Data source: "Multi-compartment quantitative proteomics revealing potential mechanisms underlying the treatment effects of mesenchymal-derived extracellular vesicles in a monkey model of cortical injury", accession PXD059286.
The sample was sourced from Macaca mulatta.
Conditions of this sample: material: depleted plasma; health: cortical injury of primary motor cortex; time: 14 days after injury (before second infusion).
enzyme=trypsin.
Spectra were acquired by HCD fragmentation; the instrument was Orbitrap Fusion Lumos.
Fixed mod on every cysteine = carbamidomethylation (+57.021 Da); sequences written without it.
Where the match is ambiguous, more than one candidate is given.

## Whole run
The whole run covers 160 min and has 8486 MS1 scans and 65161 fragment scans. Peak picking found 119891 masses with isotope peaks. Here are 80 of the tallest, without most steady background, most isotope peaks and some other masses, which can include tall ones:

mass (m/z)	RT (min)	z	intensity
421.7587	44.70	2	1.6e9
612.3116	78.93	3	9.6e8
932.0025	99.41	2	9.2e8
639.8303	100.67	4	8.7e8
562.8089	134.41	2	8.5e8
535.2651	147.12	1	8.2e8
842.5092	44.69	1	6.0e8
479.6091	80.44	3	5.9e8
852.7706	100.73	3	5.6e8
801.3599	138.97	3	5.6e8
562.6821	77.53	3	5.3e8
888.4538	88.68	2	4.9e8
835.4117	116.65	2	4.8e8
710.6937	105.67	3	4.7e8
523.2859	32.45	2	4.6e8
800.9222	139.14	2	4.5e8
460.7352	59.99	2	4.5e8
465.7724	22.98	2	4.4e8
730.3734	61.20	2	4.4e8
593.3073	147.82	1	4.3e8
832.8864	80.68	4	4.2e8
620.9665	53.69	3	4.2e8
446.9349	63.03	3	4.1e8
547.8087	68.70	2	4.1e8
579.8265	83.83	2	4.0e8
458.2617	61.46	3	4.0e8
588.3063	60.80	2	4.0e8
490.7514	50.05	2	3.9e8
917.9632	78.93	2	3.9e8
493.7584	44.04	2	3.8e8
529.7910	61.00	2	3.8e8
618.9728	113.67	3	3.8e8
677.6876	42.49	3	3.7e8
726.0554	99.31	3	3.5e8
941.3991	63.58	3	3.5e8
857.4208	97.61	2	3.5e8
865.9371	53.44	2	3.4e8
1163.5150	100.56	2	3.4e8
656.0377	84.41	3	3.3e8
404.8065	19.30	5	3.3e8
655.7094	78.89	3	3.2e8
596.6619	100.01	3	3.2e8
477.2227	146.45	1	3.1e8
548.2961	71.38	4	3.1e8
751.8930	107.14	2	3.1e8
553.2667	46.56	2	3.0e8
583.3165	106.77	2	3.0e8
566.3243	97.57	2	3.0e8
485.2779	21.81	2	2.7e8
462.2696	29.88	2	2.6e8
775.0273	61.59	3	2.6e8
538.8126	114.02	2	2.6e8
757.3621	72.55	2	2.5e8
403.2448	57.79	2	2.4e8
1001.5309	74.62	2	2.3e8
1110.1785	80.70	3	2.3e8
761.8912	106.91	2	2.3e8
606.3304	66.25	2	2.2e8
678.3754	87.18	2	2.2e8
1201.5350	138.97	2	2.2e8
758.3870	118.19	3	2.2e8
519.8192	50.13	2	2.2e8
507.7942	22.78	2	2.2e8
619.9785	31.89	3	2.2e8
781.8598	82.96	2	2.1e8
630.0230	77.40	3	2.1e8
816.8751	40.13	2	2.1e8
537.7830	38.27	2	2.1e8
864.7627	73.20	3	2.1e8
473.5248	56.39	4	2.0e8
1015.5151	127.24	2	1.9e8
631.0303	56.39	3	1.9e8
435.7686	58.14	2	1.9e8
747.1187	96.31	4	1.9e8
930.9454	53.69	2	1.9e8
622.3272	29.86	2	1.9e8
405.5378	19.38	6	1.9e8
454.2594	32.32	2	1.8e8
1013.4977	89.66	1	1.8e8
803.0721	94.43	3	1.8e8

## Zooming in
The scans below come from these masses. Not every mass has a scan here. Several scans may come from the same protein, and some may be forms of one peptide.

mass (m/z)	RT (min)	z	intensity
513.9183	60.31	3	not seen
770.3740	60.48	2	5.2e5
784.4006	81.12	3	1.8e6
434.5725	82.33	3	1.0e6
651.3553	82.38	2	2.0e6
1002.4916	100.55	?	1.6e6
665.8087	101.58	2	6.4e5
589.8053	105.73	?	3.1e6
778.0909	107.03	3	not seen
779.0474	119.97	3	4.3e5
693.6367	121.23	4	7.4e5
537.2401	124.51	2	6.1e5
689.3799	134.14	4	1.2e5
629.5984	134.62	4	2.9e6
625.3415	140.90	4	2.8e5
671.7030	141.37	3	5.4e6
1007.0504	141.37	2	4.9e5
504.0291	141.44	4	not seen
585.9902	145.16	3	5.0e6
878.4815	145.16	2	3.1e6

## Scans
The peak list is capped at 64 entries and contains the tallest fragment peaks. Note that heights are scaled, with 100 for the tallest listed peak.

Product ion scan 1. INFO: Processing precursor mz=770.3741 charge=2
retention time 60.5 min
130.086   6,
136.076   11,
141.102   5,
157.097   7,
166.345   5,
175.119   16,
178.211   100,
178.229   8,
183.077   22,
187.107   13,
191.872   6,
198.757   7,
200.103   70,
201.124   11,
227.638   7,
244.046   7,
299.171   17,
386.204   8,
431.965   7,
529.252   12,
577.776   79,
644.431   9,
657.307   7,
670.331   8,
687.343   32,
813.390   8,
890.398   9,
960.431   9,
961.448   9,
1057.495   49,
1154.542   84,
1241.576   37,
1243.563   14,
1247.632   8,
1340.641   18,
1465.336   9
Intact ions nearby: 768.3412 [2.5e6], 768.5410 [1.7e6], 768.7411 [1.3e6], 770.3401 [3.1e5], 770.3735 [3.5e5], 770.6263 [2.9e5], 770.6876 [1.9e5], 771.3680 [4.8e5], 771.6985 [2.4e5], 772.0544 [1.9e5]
Interpreted peaks: {"175.119": "y1", "183.077": "b2-NH3", "187.107": "internal-VS", "200.103": "b2", "299.171": "b3", "386.204": "b4", "529.252": "y9²⁺", "577.776": "y10²⁺", "687.343": "y5", "960.431": "y8", "1057.495": "y9", "1154.542": "y10", "1241.576": "y11", "1340.641": "y12"}
Ranking: {"AQVSPPASDMLHMR": "secure"}
Source protein: Peptidase inhibitor 16 (PI16, F6RSK7)

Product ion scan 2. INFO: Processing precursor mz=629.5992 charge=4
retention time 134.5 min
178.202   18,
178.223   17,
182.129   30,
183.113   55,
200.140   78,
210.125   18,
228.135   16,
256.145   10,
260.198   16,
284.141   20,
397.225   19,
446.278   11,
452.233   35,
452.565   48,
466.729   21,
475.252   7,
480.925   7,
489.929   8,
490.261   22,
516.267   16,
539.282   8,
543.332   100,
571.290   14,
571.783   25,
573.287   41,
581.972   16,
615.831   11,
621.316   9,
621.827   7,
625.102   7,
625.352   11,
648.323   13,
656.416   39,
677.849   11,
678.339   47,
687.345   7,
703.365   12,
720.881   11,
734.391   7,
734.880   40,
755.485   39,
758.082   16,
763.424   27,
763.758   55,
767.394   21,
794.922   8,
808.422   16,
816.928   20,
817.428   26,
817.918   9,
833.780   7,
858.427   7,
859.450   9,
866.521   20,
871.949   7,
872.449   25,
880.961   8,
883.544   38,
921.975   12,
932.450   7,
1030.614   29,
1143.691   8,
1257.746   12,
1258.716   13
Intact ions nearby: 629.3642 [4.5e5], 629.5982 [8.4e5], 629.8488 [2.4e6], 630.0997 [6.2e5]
Interpreted peaks: {"200.140": "a2", "210.125": "b2-H2O", "228.135": "b2", "256.145": "internal-PW-CO", "260.198": "y2", "284.141": "internal-PW", "397.225": "internal-LPW", "446.278": "y3", "543.332": "y4", "571.290": "b10-H2O²⁺", "571.783": "b10-NH3²⁺", "621.316": "b11-NH3²⁺", "625.102": "precursor-H2O⁴⁺", "625.352": "precursor-H2O⁴⁺ isotope", "648.323": "internal-PAHARD", "656.416": "y5", "677.849": "b12-H2O²⁺", "678.339": "b12-NH3²⁺", "734.391": "b13-H2O²⁺", "734.880": "b13-NH3²⁺", "755.485": "y6", "763.424": "y19³⁺", "763.758": "y19³⁺ isotope", "808.422": "b14-NH3²⁺", "816.928": "b14²⁺", "817.428": "b14²⁺ isotope", "858.427": "b8-NH3", "866.521": "y7-NH3", "871.949": "b15-H2O²⁺", "872.449": "b15-NH3²⁺", "880.961": "b15²⁺", "883.544": "y7", "921.975": "b16-NH3²⁺", "1030.614": "y8", "1143.691": "y9", "1257.746": "y10"}
Ranking: {"QVPAHARDFHVNLFQVLPWLK": "secure"}
Source protein: Complement C2 (C2, F6YJW2)

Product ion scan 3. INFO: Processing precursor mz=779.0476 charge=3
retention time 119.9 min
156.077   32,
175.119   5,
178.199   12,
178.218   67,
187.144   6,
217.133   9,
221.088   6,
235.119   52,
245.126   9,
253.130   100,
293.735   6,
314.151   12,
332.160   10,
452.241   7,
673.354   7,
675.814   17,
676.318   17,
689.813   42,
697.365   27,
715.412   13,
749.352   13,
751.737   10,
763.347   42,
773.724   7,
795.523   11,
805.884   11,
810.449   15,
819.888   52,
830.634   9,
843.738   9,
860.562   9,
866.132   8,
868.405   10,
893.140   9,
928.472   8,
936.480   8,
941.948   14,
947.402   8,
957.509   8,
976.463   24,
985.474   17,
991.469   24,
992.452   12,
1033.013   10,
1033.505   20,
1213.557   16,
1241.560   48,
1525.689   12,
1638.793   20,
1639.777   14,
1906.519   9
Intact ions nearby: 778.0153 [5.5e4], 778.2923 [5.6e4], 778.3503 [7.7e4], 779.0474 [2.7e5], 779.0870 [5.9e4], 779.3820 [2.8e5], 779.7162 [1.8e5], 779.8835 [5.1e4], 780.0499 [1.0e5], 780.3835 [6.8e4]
Interpreted peaks: {"175.119": "y1", "697.365": "y6", "810.449": "y7", "1525.689": "b14", "1638.793": "b15"}
Ranking: {"LGSQQDQEEPEVQGLPDPGRR": "uncertain"}
Source protein: Capping protein, Arp2/3 and myosin-I linker protein 3 (CARMIL3, F7E9C7), if the peptide is right

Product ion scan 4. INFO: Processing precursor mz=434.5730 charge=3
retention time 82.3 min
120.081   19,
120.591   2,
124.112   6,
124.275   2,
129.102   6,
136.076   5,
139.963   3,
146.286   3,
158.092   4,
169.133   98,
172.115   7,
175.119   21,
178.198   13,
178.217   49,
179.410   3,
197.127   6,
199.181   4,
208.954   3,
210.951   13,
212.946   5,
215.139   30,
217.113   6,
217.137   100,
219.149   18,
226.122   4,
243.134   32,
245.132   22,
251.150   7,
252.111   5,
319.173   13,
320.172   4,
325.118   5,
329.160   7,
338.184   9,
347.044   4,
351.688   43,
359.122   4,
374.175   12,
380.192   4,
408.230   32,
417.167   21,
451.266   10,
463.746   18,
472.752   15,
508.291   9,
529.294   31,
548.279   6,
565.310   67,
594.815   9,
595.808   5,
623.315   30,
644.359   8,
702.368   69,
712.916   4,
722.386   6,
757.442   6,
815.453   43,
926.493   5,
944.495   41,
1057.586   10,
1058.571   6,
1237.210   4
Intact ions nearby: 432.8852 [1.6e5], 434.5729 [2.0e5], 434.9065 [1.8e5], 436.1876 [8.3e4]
Interpreted peaks: {"136.076": "imm. Y", "158.092": "y1-NH3", "175.119": "y1", "215.139": "internal-LE-CO", "217.137": "a2", "243.134": "internal-LE", "245.132": "b2", "251.150": "internal-LH", "252.111": "internal-HN", "320.172": "y2-H2O", "338.184": "y2", "351.688": "y5²⁺", "374.175": "internal-MLE", "380.192": "internal-ELH", "408.230": "y6²⁺", "451.266": "y3", "463.746": "y7-H2O²⁺", "472.752": "y7²⁺", "529.294": "y8²⁺", "548.279": "y4-NH3", "565.310": "y4", "594.815": "y9²⁺", "702.368": "y5", "815.453": "y6", "926.493": "y7-H2O", "944.495": "y7", "1057.586": "y8"}
Ranking: {"LMLELHNLYR": "secure"}
Source protein: Peptidase inhibitor 16 (PI16, F6RSK7)

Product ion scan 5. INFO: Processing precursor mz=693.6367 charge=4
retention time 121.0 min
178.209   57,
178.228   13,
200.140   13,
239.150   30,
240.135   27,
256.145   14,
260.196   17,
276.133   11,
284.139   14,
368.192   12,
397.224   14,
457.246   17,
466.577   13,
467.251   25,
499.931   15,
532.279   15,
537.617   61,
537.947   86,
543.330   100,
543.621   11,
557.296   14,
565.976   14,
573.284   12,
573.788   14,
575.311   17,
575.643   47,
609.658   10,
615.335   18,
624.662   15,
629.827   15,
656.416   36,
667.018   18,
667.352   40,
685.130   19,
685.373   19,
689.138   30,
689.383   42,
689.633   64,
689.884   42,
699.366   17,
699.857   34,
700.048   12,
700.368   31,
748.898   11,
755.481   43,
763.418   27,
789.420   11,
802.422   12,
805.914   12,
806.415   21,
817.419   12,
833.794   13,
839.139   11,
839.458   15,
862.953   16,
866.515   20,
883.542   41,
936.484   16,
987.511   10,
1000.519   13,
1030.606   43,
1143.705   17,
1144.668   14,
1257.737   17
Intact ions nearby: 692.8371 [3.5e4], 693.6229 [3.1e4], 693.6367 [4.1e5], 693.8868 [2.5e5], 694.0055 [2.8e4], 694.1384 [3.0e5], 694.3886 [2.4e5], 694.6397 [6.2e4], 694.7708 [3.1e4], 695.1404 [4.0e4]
Relative to scan 2, the neutral mass is about 256.15 Da heavier. Shared peaks include that scan's y4, y5, y6, y7, y8, y9, y10 and y19³⁺.
Interpreted peaks: {"239.150": "b2-H2O", "240.135": "b2-NH3", "256.145": "internal-PW-CO", "260.196": "y2", "276.133": "internal-FQ", "284.139": "internal-PW", "368.192": "b3-NH3", "397.224": "internal-LPW", "543.330": "y4", "543.621": "b14³⁺", "557.296": "b10-H2O²⁺", "656.416": "y5", "689.138": "precursor-H2O⁴⁺", "689.383": "precursor-NH3⁴⁺", "689.633": "precursor-NH3⁴⁺ isotope", "689.884": "precursor-NH3⁴⁺ 2nd isotope", "699.366": "b12-H2O²⁺", "699.857": "b12-NH3²⁺", "748.898": "b13-H2O²⁺", "755.481": "y6", "763.418": "y19³⁺", "805.914": "b14-H2O²⁺", "806.415": "b14-NH3²⁺", "839.139": "y21³⁺", "862.953": "b15-NH3²⁺", "866.515": "y7-NH3", "883.542": "y7", "936.484": "b16-NH3²⁺", "1000.519": "b17-NH3²⁺", "1030.606": "y8", "1143.705": "y9", "1257.737": "y10"}
Ranking: {"QKQVPAHARDFHVNLFQVLPWLK": "probable"}
Source protein: Complement C2 (C2, F6YJW2)

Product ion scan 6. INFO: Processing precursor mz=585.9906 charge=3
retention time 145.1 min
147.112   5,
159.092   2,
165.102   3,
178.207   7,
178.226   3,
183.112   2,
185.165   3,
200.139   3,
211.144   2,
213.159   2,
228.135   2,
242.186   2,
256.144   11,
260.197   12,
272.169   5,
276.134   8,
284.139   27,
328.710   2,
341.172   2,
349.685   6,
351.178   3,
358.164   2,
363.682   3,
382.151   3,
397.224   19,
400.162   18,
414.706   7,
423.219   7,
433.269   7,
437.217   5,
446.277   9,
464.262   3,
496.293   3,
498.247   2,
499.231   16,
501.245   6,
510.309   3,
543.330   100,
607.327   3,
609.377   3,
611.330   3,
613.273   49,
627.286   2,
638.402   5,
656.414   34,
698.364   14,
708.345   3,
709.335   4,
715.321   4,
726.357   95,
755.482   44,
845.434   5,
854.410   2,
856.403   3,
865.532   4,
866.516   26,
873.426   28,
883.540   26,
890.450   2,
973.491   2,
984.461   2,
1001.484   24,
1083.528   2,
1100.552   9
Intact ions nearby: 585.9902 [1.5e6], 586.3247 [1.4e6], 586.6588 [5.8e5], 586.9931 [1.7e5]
Compared with scan 2, this peptide measures about 759.42 Da lighter. The peaks in common include that scan's y2, y3, y4, y5, y6 and y7. Shifted by that mass, divided by the ion's charge: scan 2's b14²⁺ to 437.217 (b7²⁺ here), b15²⁺ to 501.245 (b8²⁺ here).
Interpreted peaks: {"147.112": "y1", "159.092": "imm. W", "185.165": "internal-VL-CO", "200.139": "internal-NL-CO", "211.144": "internal-LP", "213.159": "internal-VL", "228.135": "internal-NL", "242.186": "y2-H2O", "256.144": "internal-PW-CO", "260.197": "y2", "272.169": "y4²⁺", "276.134": "internal-FQ", "284.139": "internal-PW", "328.710": "y5²⁺", "351.178": "internal-HVN", "363.682": "b6²⁺", "382.151": "b3-H2O", "397.224": "internal-LPW", "400.162": "b3", "437.217": "b7²⁺", "446.277": "y3", "464.262": "internal-HVNL", "496.293": "internal-VLPW", "498.247": "internal-FHVN", "499.231": "b4", "501.245": "b8²⁺", "510.309": "internal-LPWL", "543.330": "y4", "607.327": "b10²⁺", "613.273": "b5", "656.414": "y5", "698.364": "a6", "708.345": "b6-H2O", "709.335": "b6-NH3", "726.357": "b6", "755.482": "y6", "845.434": "a7", "856.403": "b7-NH3", "866.516": "y7-NH3", "873.426": "b7", "883.540": "y7", "973.491": "a8", "984.461": "b8-NH3", "1001.484": "b8", "1083.528": "b9-NH3", "1100.552": "b9"}
Ranking: {"DFHVNLFQVLPWLK": "secure"}
Source protein: Complement C2 (C2, F6YJW2)

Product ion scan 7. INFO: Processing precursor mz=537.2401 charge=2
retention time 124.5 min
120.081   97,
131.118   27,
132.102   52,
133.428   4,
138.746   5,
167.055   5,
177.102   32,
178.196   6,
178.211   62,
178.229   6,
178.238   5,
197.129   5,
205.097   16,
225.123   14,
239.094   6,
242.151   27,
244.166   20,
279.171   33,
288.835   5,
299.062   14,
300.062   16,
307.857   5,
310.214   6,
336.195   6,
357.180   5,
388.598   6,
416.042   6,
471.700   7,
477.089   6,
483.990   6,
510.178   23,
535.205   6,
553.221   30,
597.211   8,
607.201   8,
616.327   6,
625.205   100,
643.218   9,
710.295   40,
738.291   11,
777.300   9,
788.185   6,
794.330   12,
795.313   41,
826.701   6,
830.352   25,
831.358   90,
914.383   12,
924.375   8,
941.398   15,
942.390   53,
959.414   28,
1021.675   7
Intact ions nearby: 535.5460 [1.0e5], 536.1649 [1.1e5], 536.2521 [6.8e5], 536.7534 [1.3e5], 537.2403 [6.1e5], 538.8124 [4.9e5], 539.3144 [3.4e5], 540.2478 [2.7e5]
Interpreted peaks: {"120.081": "imm. F", "132.102": "y1", "177.102": "internal-GF-CO", "205.097": "internal-GF", "225.123": "b2-NH3", "242.151": "b2", "279.171": "y2", "336.195": "y3", "357.180": "b3", "510.178": "b4", "597.211": "a5", "607.201": "b5-H2O", "625.205": "b5", "710.295": "a6", "738.291": "b6", "777.300": "b7-H2O", "795.313": "b7", "914.383": "a8", "924.375": "b8-H2O", "942.390": "b8"}
Ranking: {"LQDEDLGFL with an aluminium ion in place of three protons (+23.958 Da) (unlocalised)": "probable"}
Source protein: Complement C2 (C2, F6YJW2)

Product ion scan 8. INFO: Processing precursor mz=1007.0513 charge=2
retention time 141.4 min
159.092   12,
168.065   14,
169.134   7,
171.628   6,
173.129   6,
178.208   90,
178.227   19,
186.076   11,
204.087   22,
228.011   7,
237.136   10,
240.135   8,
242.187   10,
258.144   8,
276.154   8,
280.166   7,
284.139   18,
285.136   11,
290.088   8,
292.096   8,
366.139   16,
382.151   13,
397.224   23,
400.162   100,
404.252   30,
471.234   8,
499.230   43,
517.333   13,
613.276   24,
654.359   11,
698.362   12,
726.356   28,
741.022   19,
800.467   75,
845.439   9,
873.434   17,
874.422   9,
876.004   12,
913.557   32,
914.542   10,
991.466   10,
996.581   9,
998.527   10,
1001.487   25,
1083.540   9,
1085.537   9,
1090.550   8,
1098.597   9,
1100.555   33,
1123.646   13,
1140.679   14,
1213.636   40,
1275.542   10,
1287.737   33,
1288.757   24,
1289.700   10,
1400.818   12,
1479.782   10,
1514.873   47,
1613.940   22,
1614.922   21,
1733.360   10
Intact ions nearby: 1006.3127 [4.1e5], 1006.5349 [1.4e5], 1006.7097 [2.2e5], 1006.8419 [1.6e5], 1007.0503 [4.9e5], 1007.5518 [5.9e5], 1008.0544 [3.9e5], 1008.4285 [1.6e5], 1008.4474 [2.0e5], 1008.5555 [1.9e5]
Against scan 6, the neutral mass is about 257.14 Da heavier. Shared peaks include that scan's b3, b4, b5, b6, b7, b8 and b9. Shifted by that mass: scan 6's y1 to 404.252 (y3 here), y2 to 517.333 (y4 here), y4 to 800.467 (y6 here), y5 to 913.557 (y7 here), y7 to 1140.679 (y9 here).
Interpreted peaks: {"159.092": "imm. W", "237.136": "internal-HV", "242.187": "internal-LK", "258.144": "y2-H2O", "276.154": "y2", "284.139": "internal-PW", "285.136": "internal-FH", "382.151": "b3-H2O", "397.224": "internal-LPW", "400.162": "b3", "404.252": "y3", "471.234": "a4", "499.230": "b4", "517.333": "y4", "613.276": "b5", "654.359": "internal-PWLKE", "698.362": "a6", "726.356": "b6", "800.467": "y6", "873.434": "b7", "876.004": "y14²⁺", "913.557": "y7", "998.527": "precursor-NH3²⁺", "1001.487": "b8", "1083.540": "b9-NH3", "1100.555": "b9", "1123.646": "y9-NH3", "1140.679": "y9", "1213.636": "b10", "1287.737": "y10", "1400.818": "y11", "1514.873": "y12", "1613.940": "y13"}
Ranking: {"DFHVNLFQVLPWLKEK": "secure"}
Source protein: Complement C2 (C2, F6YJW2)

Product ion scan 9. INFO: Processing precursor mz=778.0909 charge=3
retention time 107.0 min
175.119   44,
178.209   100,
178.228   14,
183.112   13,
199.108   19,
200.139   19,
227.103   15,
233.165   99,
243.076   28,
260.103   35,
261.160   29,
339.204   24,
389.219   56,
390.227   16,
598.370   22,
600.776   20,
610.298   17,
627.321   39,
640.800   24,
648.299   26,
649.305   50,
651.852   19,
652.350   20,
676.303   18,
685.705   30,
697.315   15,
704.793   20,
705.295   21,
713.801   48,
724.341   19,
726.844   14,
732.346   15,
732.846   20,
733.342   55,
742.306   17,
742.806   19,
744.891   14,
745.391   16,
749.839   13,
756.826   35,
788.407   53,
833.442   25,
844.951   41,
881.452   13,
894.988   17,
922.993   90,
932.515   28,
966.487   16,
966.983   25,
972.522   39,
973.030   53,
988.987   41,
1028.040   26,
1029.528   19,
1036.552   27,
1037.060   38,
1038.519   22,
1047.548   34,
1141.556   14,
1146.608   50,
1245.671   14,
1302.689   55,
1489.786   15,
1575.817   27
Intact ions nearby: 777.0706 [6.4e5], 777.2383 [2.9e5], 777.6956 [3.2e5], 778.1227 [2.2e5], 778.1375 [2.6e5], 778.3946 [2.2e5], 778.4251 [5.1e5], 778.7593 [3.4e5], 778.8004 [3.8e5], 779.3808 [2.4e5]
Interpreted peaks: {"175.119": "y1", "233.165": "a2", "261.160": "b2", "389.219": "b3", "651.852": "y11²⁺", "652.350": "y11²⁺ isotope", "744.891": "y12²⁺", "745.391": "y12²⁺ isotope", "788.407": "y13²⁺", "833.442": "y6", "844.951": "y14²⁺", "922.993": "y16²⁺", "932.515": "y7", "972.522": "y17²⁺", "973.030": "y17²⁺ isotope", "1028.040": "y18-NH3²⁺", "1029.528": "y8-H2O", "1036.552": "y18²⁺", "1037.060": "y18²⁺ isotope", "1047.548": "y8", "1146.608": "y9", "1245.671": "y10", "1302.689": "y11", "1575.817": "y13"}
Ranking: {"FIQVGVISWGVVDVCKNQKR": "secure"}
Source protein: Complement C2 (C2, F6YJW2)

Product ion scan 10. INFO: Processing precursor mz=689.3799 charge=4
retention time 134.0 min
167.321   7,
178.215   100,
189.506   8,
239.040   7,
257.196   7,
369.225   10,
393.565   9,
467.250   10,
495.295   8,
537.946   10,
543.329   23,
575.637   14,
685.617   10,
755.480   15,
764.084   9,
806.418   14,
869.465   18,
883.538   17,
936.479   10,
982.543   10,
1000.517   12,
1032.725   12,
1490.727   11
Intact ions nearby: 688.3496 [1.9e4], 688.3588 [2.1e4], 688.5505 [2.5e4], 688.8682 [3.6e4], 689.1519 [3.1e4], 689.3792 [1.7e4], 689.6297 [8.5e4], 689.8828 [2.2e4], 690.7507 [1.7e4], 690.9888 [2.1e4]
Relative to scan 5, the neutral mass is about 17.03 Da lighter. Shared peaks include scan 5's y4, y6 and y7. Shifted by that mass, divided by the ion's charge: scan 5's b14³⁺ to 537.946.
Interpreted peaks: {"537.946": "b14³⁺", "543.329": "y4", "575.637": "b15³⁺", "755.480": "y6", "806.418": "b14²⁺", "883.538": "y7", "936.479": "b16²⁺", "1000.517": "b17²⁺"}
Ranking: {"(-17.03)-QKQVPAHARDFHVNLFQVLPWLK": "uncertain"}
Source protein: Complement C2 (C2, F6YJW2), if the peptide is right

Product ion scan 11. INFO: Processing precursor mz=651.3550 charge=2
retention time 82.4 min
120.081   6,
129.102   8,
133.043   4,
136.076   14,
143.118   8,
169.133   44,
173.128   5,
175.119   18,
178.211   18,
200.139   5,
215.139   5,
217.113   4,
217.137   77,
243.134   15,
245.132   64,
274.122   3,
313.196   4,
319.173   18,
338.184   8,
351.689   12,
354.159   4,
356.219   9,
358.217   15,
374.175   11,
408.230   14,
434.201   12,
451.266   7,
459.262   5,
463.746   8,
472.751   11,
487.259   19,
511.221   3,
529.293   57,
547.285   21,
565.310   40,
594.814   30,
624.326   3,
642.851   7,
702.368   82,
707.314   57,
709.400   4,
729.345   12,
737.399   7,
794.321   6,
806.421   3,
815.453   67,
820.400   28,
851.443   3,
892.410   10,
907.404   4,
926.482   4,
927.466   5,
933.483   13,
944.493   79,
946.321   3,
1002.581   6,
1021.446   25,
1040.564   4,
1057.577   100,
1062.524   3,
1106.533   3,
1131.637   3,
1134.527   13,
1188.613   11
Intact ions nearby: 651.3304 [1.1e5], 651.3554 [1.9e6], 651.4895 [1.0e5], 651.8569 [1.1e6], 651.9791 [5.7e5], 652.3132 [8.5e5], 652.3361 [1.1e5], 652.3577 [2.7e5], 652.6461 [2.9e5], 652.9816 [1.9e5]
The same neutral mass as scan 4, at another charge and at about the same time. Recurring here: that scan's y5²⁺, y6, y6²⁺, y7, y7²⁺, y8, y8²⁺ and y9²⁺.
Interpreted peaks: {"136.076": "imm. Y", "175.119": "y1", "215.139": "internal-LE-CO", "217.137": "a2", "243.134": "internal-LE", "245.132": "b2", "338.184": "y2", "351.689": "y5²⁺", "356.219": "internal-LEL", "358.217": "b3", "374.175": "internal-MLE", "408.230": "y6²⁺", "451.266": "y3", "459.262": "a4", "463.746": "y7-H2O²⁺", "472.751": "y7²⁺", "487.259": "b4", "529.293": "y8²⁺", "565.310": "y4", "594.814": "y9²⁺", "702.368": "y5", "737.399": "b6", "815.453": "y6", "851.443": "b7", "926.482": "y7-H2O", "927.466": "y7-NH3", "944.493": "y7", "1057.577": "y8", "1188.613": "y9"}
Ranking: {"LMLELHNLYR": "secure"}
Source protein: Peptidase inhibitor 16 (PI16, F6RSK7)

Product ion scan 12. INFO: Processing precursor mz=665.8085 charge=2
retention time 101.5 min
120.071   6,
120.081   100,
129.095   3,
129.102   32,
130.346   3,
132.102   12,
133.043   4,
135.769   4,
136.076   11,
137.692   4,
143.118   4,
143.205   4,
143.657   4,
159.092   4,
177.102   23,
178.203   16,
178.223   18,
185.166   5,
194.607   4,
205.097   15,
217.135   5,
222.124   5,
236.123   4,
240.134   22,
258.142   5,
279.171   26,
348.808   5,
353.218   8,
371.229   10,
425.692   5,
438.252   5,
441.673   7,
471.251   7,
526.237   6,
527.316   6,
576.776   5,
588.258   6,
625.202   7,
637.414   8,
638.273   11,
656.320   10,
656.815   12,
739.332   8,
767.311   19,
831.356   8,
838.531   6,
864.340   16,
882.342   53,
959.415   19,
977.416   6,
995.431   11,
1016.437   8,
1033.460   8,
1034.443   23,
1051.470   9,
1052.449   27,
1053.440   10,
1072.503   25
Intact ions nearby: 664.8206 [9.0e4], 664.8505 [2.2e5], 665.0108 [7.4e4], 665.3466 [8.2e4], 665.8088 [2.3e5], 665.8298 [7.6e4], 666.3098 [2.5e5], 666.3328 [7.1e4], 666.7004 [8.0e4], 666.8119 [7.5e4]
Compared with scan 7, the neutral mass is about 257.14 Da heavier. The peaks in common include scan 7's y1 and y2. Moved by the same mass: scan 7's b4 to 767.311 (b6 here), b5 to 882.342 (b7 here), b6 to 995.431 (b8 here), b7 to 1052.449 (b9 here).
Interpreted peaks: {"120.081": "imm. F", "132.102": "y1", "177.102": "internal-GF-CO", "205.097": "internal-GF", "240.134": "b2-H2O", "258.142": "b2", "279.171": "y2", "353.218": "b3-H2O", "371.229": "b3", "441.673": "b7²⁺", "638.273": "b5", "656.815": "precursor-H2O²⁺", "767.311": "b6", "864.340": "b7-H2O", "882.342": "b7", "977.416": "b8-H2O", "995.431": "b8", "1034.443": "b9-H2O", "1052.449": "b9"}
Ranking: {"EKLQDEDLGFL, carrying an aluminium ion in place of three protons (+23.958 Da) at an undetermined site": "probable"}
Source protein: Complement C2 (C2, F6YJW2)

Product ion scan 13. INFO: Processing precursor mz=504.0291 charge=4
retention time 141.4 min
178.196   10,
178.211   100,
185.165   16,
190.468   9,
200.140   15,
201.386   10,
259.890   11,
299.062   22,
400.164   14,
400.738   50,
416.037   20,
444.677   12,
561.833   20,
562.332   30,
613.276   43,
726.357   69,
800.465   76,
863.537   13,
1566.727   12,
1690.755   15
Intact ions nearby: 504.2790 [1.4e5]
Same neutral mass as scan 8, in a different charge state and at about the same time. Shared peaks include scan 8's b3, b5, b6 and y6.
Interpreted peaks: {"400.164": "b3", "400.738": "y6²⁺", "561.833": "y9-H2O²⁺", "562.332": "y9-NH3²⁺", "613.276": "b5", "726.357": "b6", "800.465": "y6"}
Ranking: {"DFHVNLFQVLPWLKEK": "probable"}
Source protein: Complement C2 (C2, F6YJW2)

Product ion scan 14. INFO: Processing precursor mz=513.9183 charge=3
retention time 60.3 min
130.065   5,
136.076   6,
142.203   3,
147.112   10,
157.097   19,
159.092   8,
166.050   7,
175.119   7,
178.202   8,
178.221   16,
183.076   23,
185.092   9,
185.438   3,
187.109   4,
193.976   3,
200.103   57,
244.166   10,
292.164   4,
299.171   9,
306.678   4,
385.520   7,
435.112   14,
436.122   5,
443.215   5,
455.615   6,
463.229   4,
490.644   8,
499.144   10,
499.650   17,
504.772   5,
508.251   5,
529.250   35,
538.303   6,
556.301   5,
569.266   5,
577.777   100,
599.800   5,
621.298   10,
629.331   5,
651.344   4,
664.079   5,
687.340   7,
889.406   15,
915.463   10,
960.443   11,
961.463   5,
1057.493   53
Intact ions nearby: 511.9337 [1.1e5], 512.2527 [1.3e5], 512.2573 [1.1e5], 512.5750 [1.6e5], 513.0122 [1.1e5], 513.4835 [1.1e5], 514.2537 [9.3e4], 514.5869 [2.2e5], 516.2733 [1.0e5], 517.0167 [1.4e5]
The same neutral mass as scan 1, at another charge and at about the same time. The peaks in common include scan 1's b2, b3, y1, y5, y8, y9, y9²⁺ and y10²⁺.
Interpreted peaks: {"157.097": "internal-SP-CO", "175.119": "y1", "183.076": "b2-NH3", "185.092": "internal-SP", "187.109": "internal-VS", "200.103": "b2", "299.171": "b3", "443.215": "y3", "508.251": "precursor-NH3³⁺", "529.250": "y9²⁺", "556.301": "y4", "569.266": "y10-NH3²⁺", "577.777": "y10²⁺", "621.298": "y11²⁺", "651.344": "b7", "687.340": "y5", "889.406": "y7", "960.443": "y8", "1057.493": "y9"}
Ranking: {"AQVSPPASDMLHMR": "secure"}
Source protein: Peptidase inhibitor 16 (PI16, F6RSK7)

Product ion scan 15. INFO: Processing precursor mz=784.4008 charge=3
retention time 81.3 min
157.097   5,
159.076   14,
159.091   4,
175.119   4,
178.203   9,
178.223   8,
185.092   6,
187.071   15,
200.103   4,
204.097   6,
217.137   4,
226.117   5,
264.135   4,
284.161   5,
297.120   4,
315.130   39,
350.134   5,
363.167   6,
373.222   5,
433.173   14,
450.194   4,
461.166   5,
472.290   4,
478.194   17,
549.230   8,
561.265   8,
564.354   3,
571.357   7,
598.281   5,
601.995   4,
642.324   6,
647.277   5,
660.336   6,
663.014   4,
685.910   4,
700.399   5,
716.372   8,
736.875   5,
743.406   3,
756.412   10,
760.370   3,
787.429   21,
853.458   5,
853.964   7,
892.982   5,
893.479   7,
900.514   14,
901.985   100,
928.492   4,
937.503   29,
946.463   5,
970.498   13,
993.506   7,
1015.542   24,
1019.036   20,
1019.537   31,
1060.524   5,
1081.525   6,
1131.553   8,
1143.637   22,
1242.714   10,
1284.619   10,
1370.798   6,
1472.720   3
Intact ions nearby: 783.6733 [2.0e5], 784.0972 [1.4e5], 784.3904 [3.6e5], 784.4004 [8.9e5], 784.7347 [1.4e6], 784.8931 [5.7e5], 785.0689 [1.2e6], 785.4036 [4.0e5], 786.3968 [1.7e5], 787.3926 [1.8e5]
Interpreted peaks: {"159.076": "a2", "175.119": "y1", "187.071": "b2", "200.103": "internal-AQ", "226.117": "internal-APG", "297.120": "b3-H2O", "315.130": "b3", "363.167": "internal-AQY", "373.222": "y3", "433.173": "internal-PGYD", "461.166": "b4-NH3", "472.290": "y4", "478.194": "b4", "549.230": "b5", "561.265": "internal-PGYDK", "571.357": "y5", "660.336": "internal-PGYDKV", "685.910": "y12²⁺", "700.399": "y6", "787.429": "y7", "853.458": "y15²⁺", "853.964": "y15²⁺ isotope", "892.982": "y16-H2O²⁺", "893.479": "y16-NH3²⁺", "900.514": "y8", "901.985": "y16²⁺", "928.492": "y17-H2O²⁺", "937.503": "y17²⁺", "1015.542": "y9", "1019.036": "y18²⁺", "1019.537": "y18²⁺ isotope", "1143.637": "y10", "1242.714": "y11", "1370.798": "y12"}
Ranking: {"DAQYAPGYDKVKDISEVVTPR": "secure"}
Source protein: Complement C2 (C2, F6YJW2)

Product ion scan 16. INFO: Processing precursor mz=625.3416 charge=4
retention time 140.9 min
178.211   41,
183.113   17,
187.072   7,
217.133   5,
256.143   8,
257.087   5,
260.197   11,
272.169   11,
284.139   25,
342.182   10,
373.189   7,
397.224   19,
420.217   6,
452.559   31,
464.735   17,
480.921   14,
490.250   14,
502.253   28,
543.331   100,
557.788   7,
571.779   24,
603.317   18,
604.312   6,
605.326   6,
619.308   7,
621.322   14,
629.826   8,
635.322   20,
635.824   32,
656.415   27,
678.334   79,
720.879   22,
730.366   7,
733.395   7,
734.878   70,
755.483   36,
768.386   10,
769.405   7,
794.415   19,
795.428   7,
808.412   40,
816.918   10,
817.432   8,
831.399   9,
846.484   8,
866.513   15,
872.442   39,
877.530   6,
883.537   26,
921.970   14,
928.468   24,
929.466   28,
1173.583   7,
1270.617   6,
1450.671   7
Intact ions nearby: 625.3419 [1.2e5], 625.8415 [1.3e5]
Relative to scan 2, the neutral mass is about 17.03 Da lighter. The peaks in common include scan 2's y2, y4, y5, y6 and y7. Moved by the same mass, divided by the ion's charge: scan 2's b14²⁺ to 808.412, b15²⁺ to 872.442.
Interpreted peaks: {"183.113": "a2", "256.143": "internal-PW-CO", "260.197": "y2", "272.169": "y4²⁺", "284.139": "internal-PW", "397.224": "internal-LPW", "452.559": "b12³⁺", "490.250": "b13³⁺", "543.331": "y4", "571.779": "b10²⁺", "656.415": "y5", "678.334": "b12²⁺", "734.878": "b13²⁺", "755.483": "y6", "808.412": "b14²⁺", "866.513": "y7-NH3", "872.442": "b15²⁺", "883.537": "y7", "921.970": "b16²⁺"}
Ranking: {"(-17.03)-QVPAHARDFHVNLFQVLPWLK": "probable"}
Source protein: Complement C2 (C2, F6YJW2)

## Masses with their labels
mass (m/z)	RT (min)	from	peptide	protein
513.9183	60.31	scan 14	AQVSPPASDMLHMR	PI16
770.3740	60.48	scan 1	AQVSPPASDMLHMR	PI16
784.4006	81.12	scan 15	DAQYAPGYDKVKDISEVVTPR	Complement C2 (F6YJW2)
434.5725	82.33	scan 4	LMLELHNLYR	PI16
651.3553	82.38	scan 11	LMLELHNLYR	PI16
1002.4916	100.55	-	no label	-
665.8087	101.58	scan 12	EKLQDEDLGFL, carrying an aluminium ion in place of three protons (+23.958 Da) at an undetermined site	Complement C2 (F6YJW2)
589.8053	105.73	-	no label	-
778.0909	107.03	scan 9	FIQVGVISWGVVDVCKNQKR	Complement C2 (F6YJW2)
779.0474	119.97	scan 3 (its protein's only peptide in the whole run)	LGSQQDQEEPEVQGLPDPGRR (uncertain)	CARMIL3, if the peptide is right (rests on one peptide)
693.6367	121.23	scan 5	QKQVPAHARDFHVNLFQVLPWLK	Complement C2 (F6YJW2)
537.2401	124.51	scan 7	LQDEDLGFL, carrying an aluminium ion in place of three protons (+23.958 Da) at an undetermined site	Complement C2 (F6YJW2)
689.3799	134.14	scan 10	(-17.03)-QKQVPAHARDFHVNLFQVLPWLK (uncertain)	Complement C2 (F6YJW2), if the peptide is right
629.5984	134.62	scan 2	QVPAHARDFHVNLFQVLPWLK	Complement C2 (F6YJW2)
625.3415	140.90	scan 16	(-17.03)-QVPAHARDFHVNLFQVLPWLK	Complement C2 (F6YJW2)
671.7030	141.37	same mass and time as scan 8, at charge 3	DFHVNLFQVLPWLKEK	Complement C2 (F6YJW2)
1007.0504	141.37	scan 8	DFHVNLFQVLPWLKEK	Complement C2 (F6YJW2)
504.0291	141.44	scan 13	DFHVNLFQVLPWLKEK	Complement C2 (F6YJW2)
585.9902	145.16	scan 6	DFHVNLFQVLPWLK	Complement C2 (F6YJW2)
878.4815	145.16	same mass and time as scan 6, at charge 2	DFHVNLFQVLPWLK	Complement C2 (F6YJW2)

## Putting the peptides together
- Scans 1, 4, 11 and 14: 2 peptides of Peptidase inhibitor 16 (PI16, F6RSK7). These scans cover residues 35-58 of its 468 residues.
- Scans 2, 5, 6, 7, 8, 9, 12, 13, 15 and 16: 8 peptides of Complement C2 (C2, F6YJW2). These scans cover residues 1160-1180 and 1212-1265 of its 1265 residues. Scan 10 may belong here too.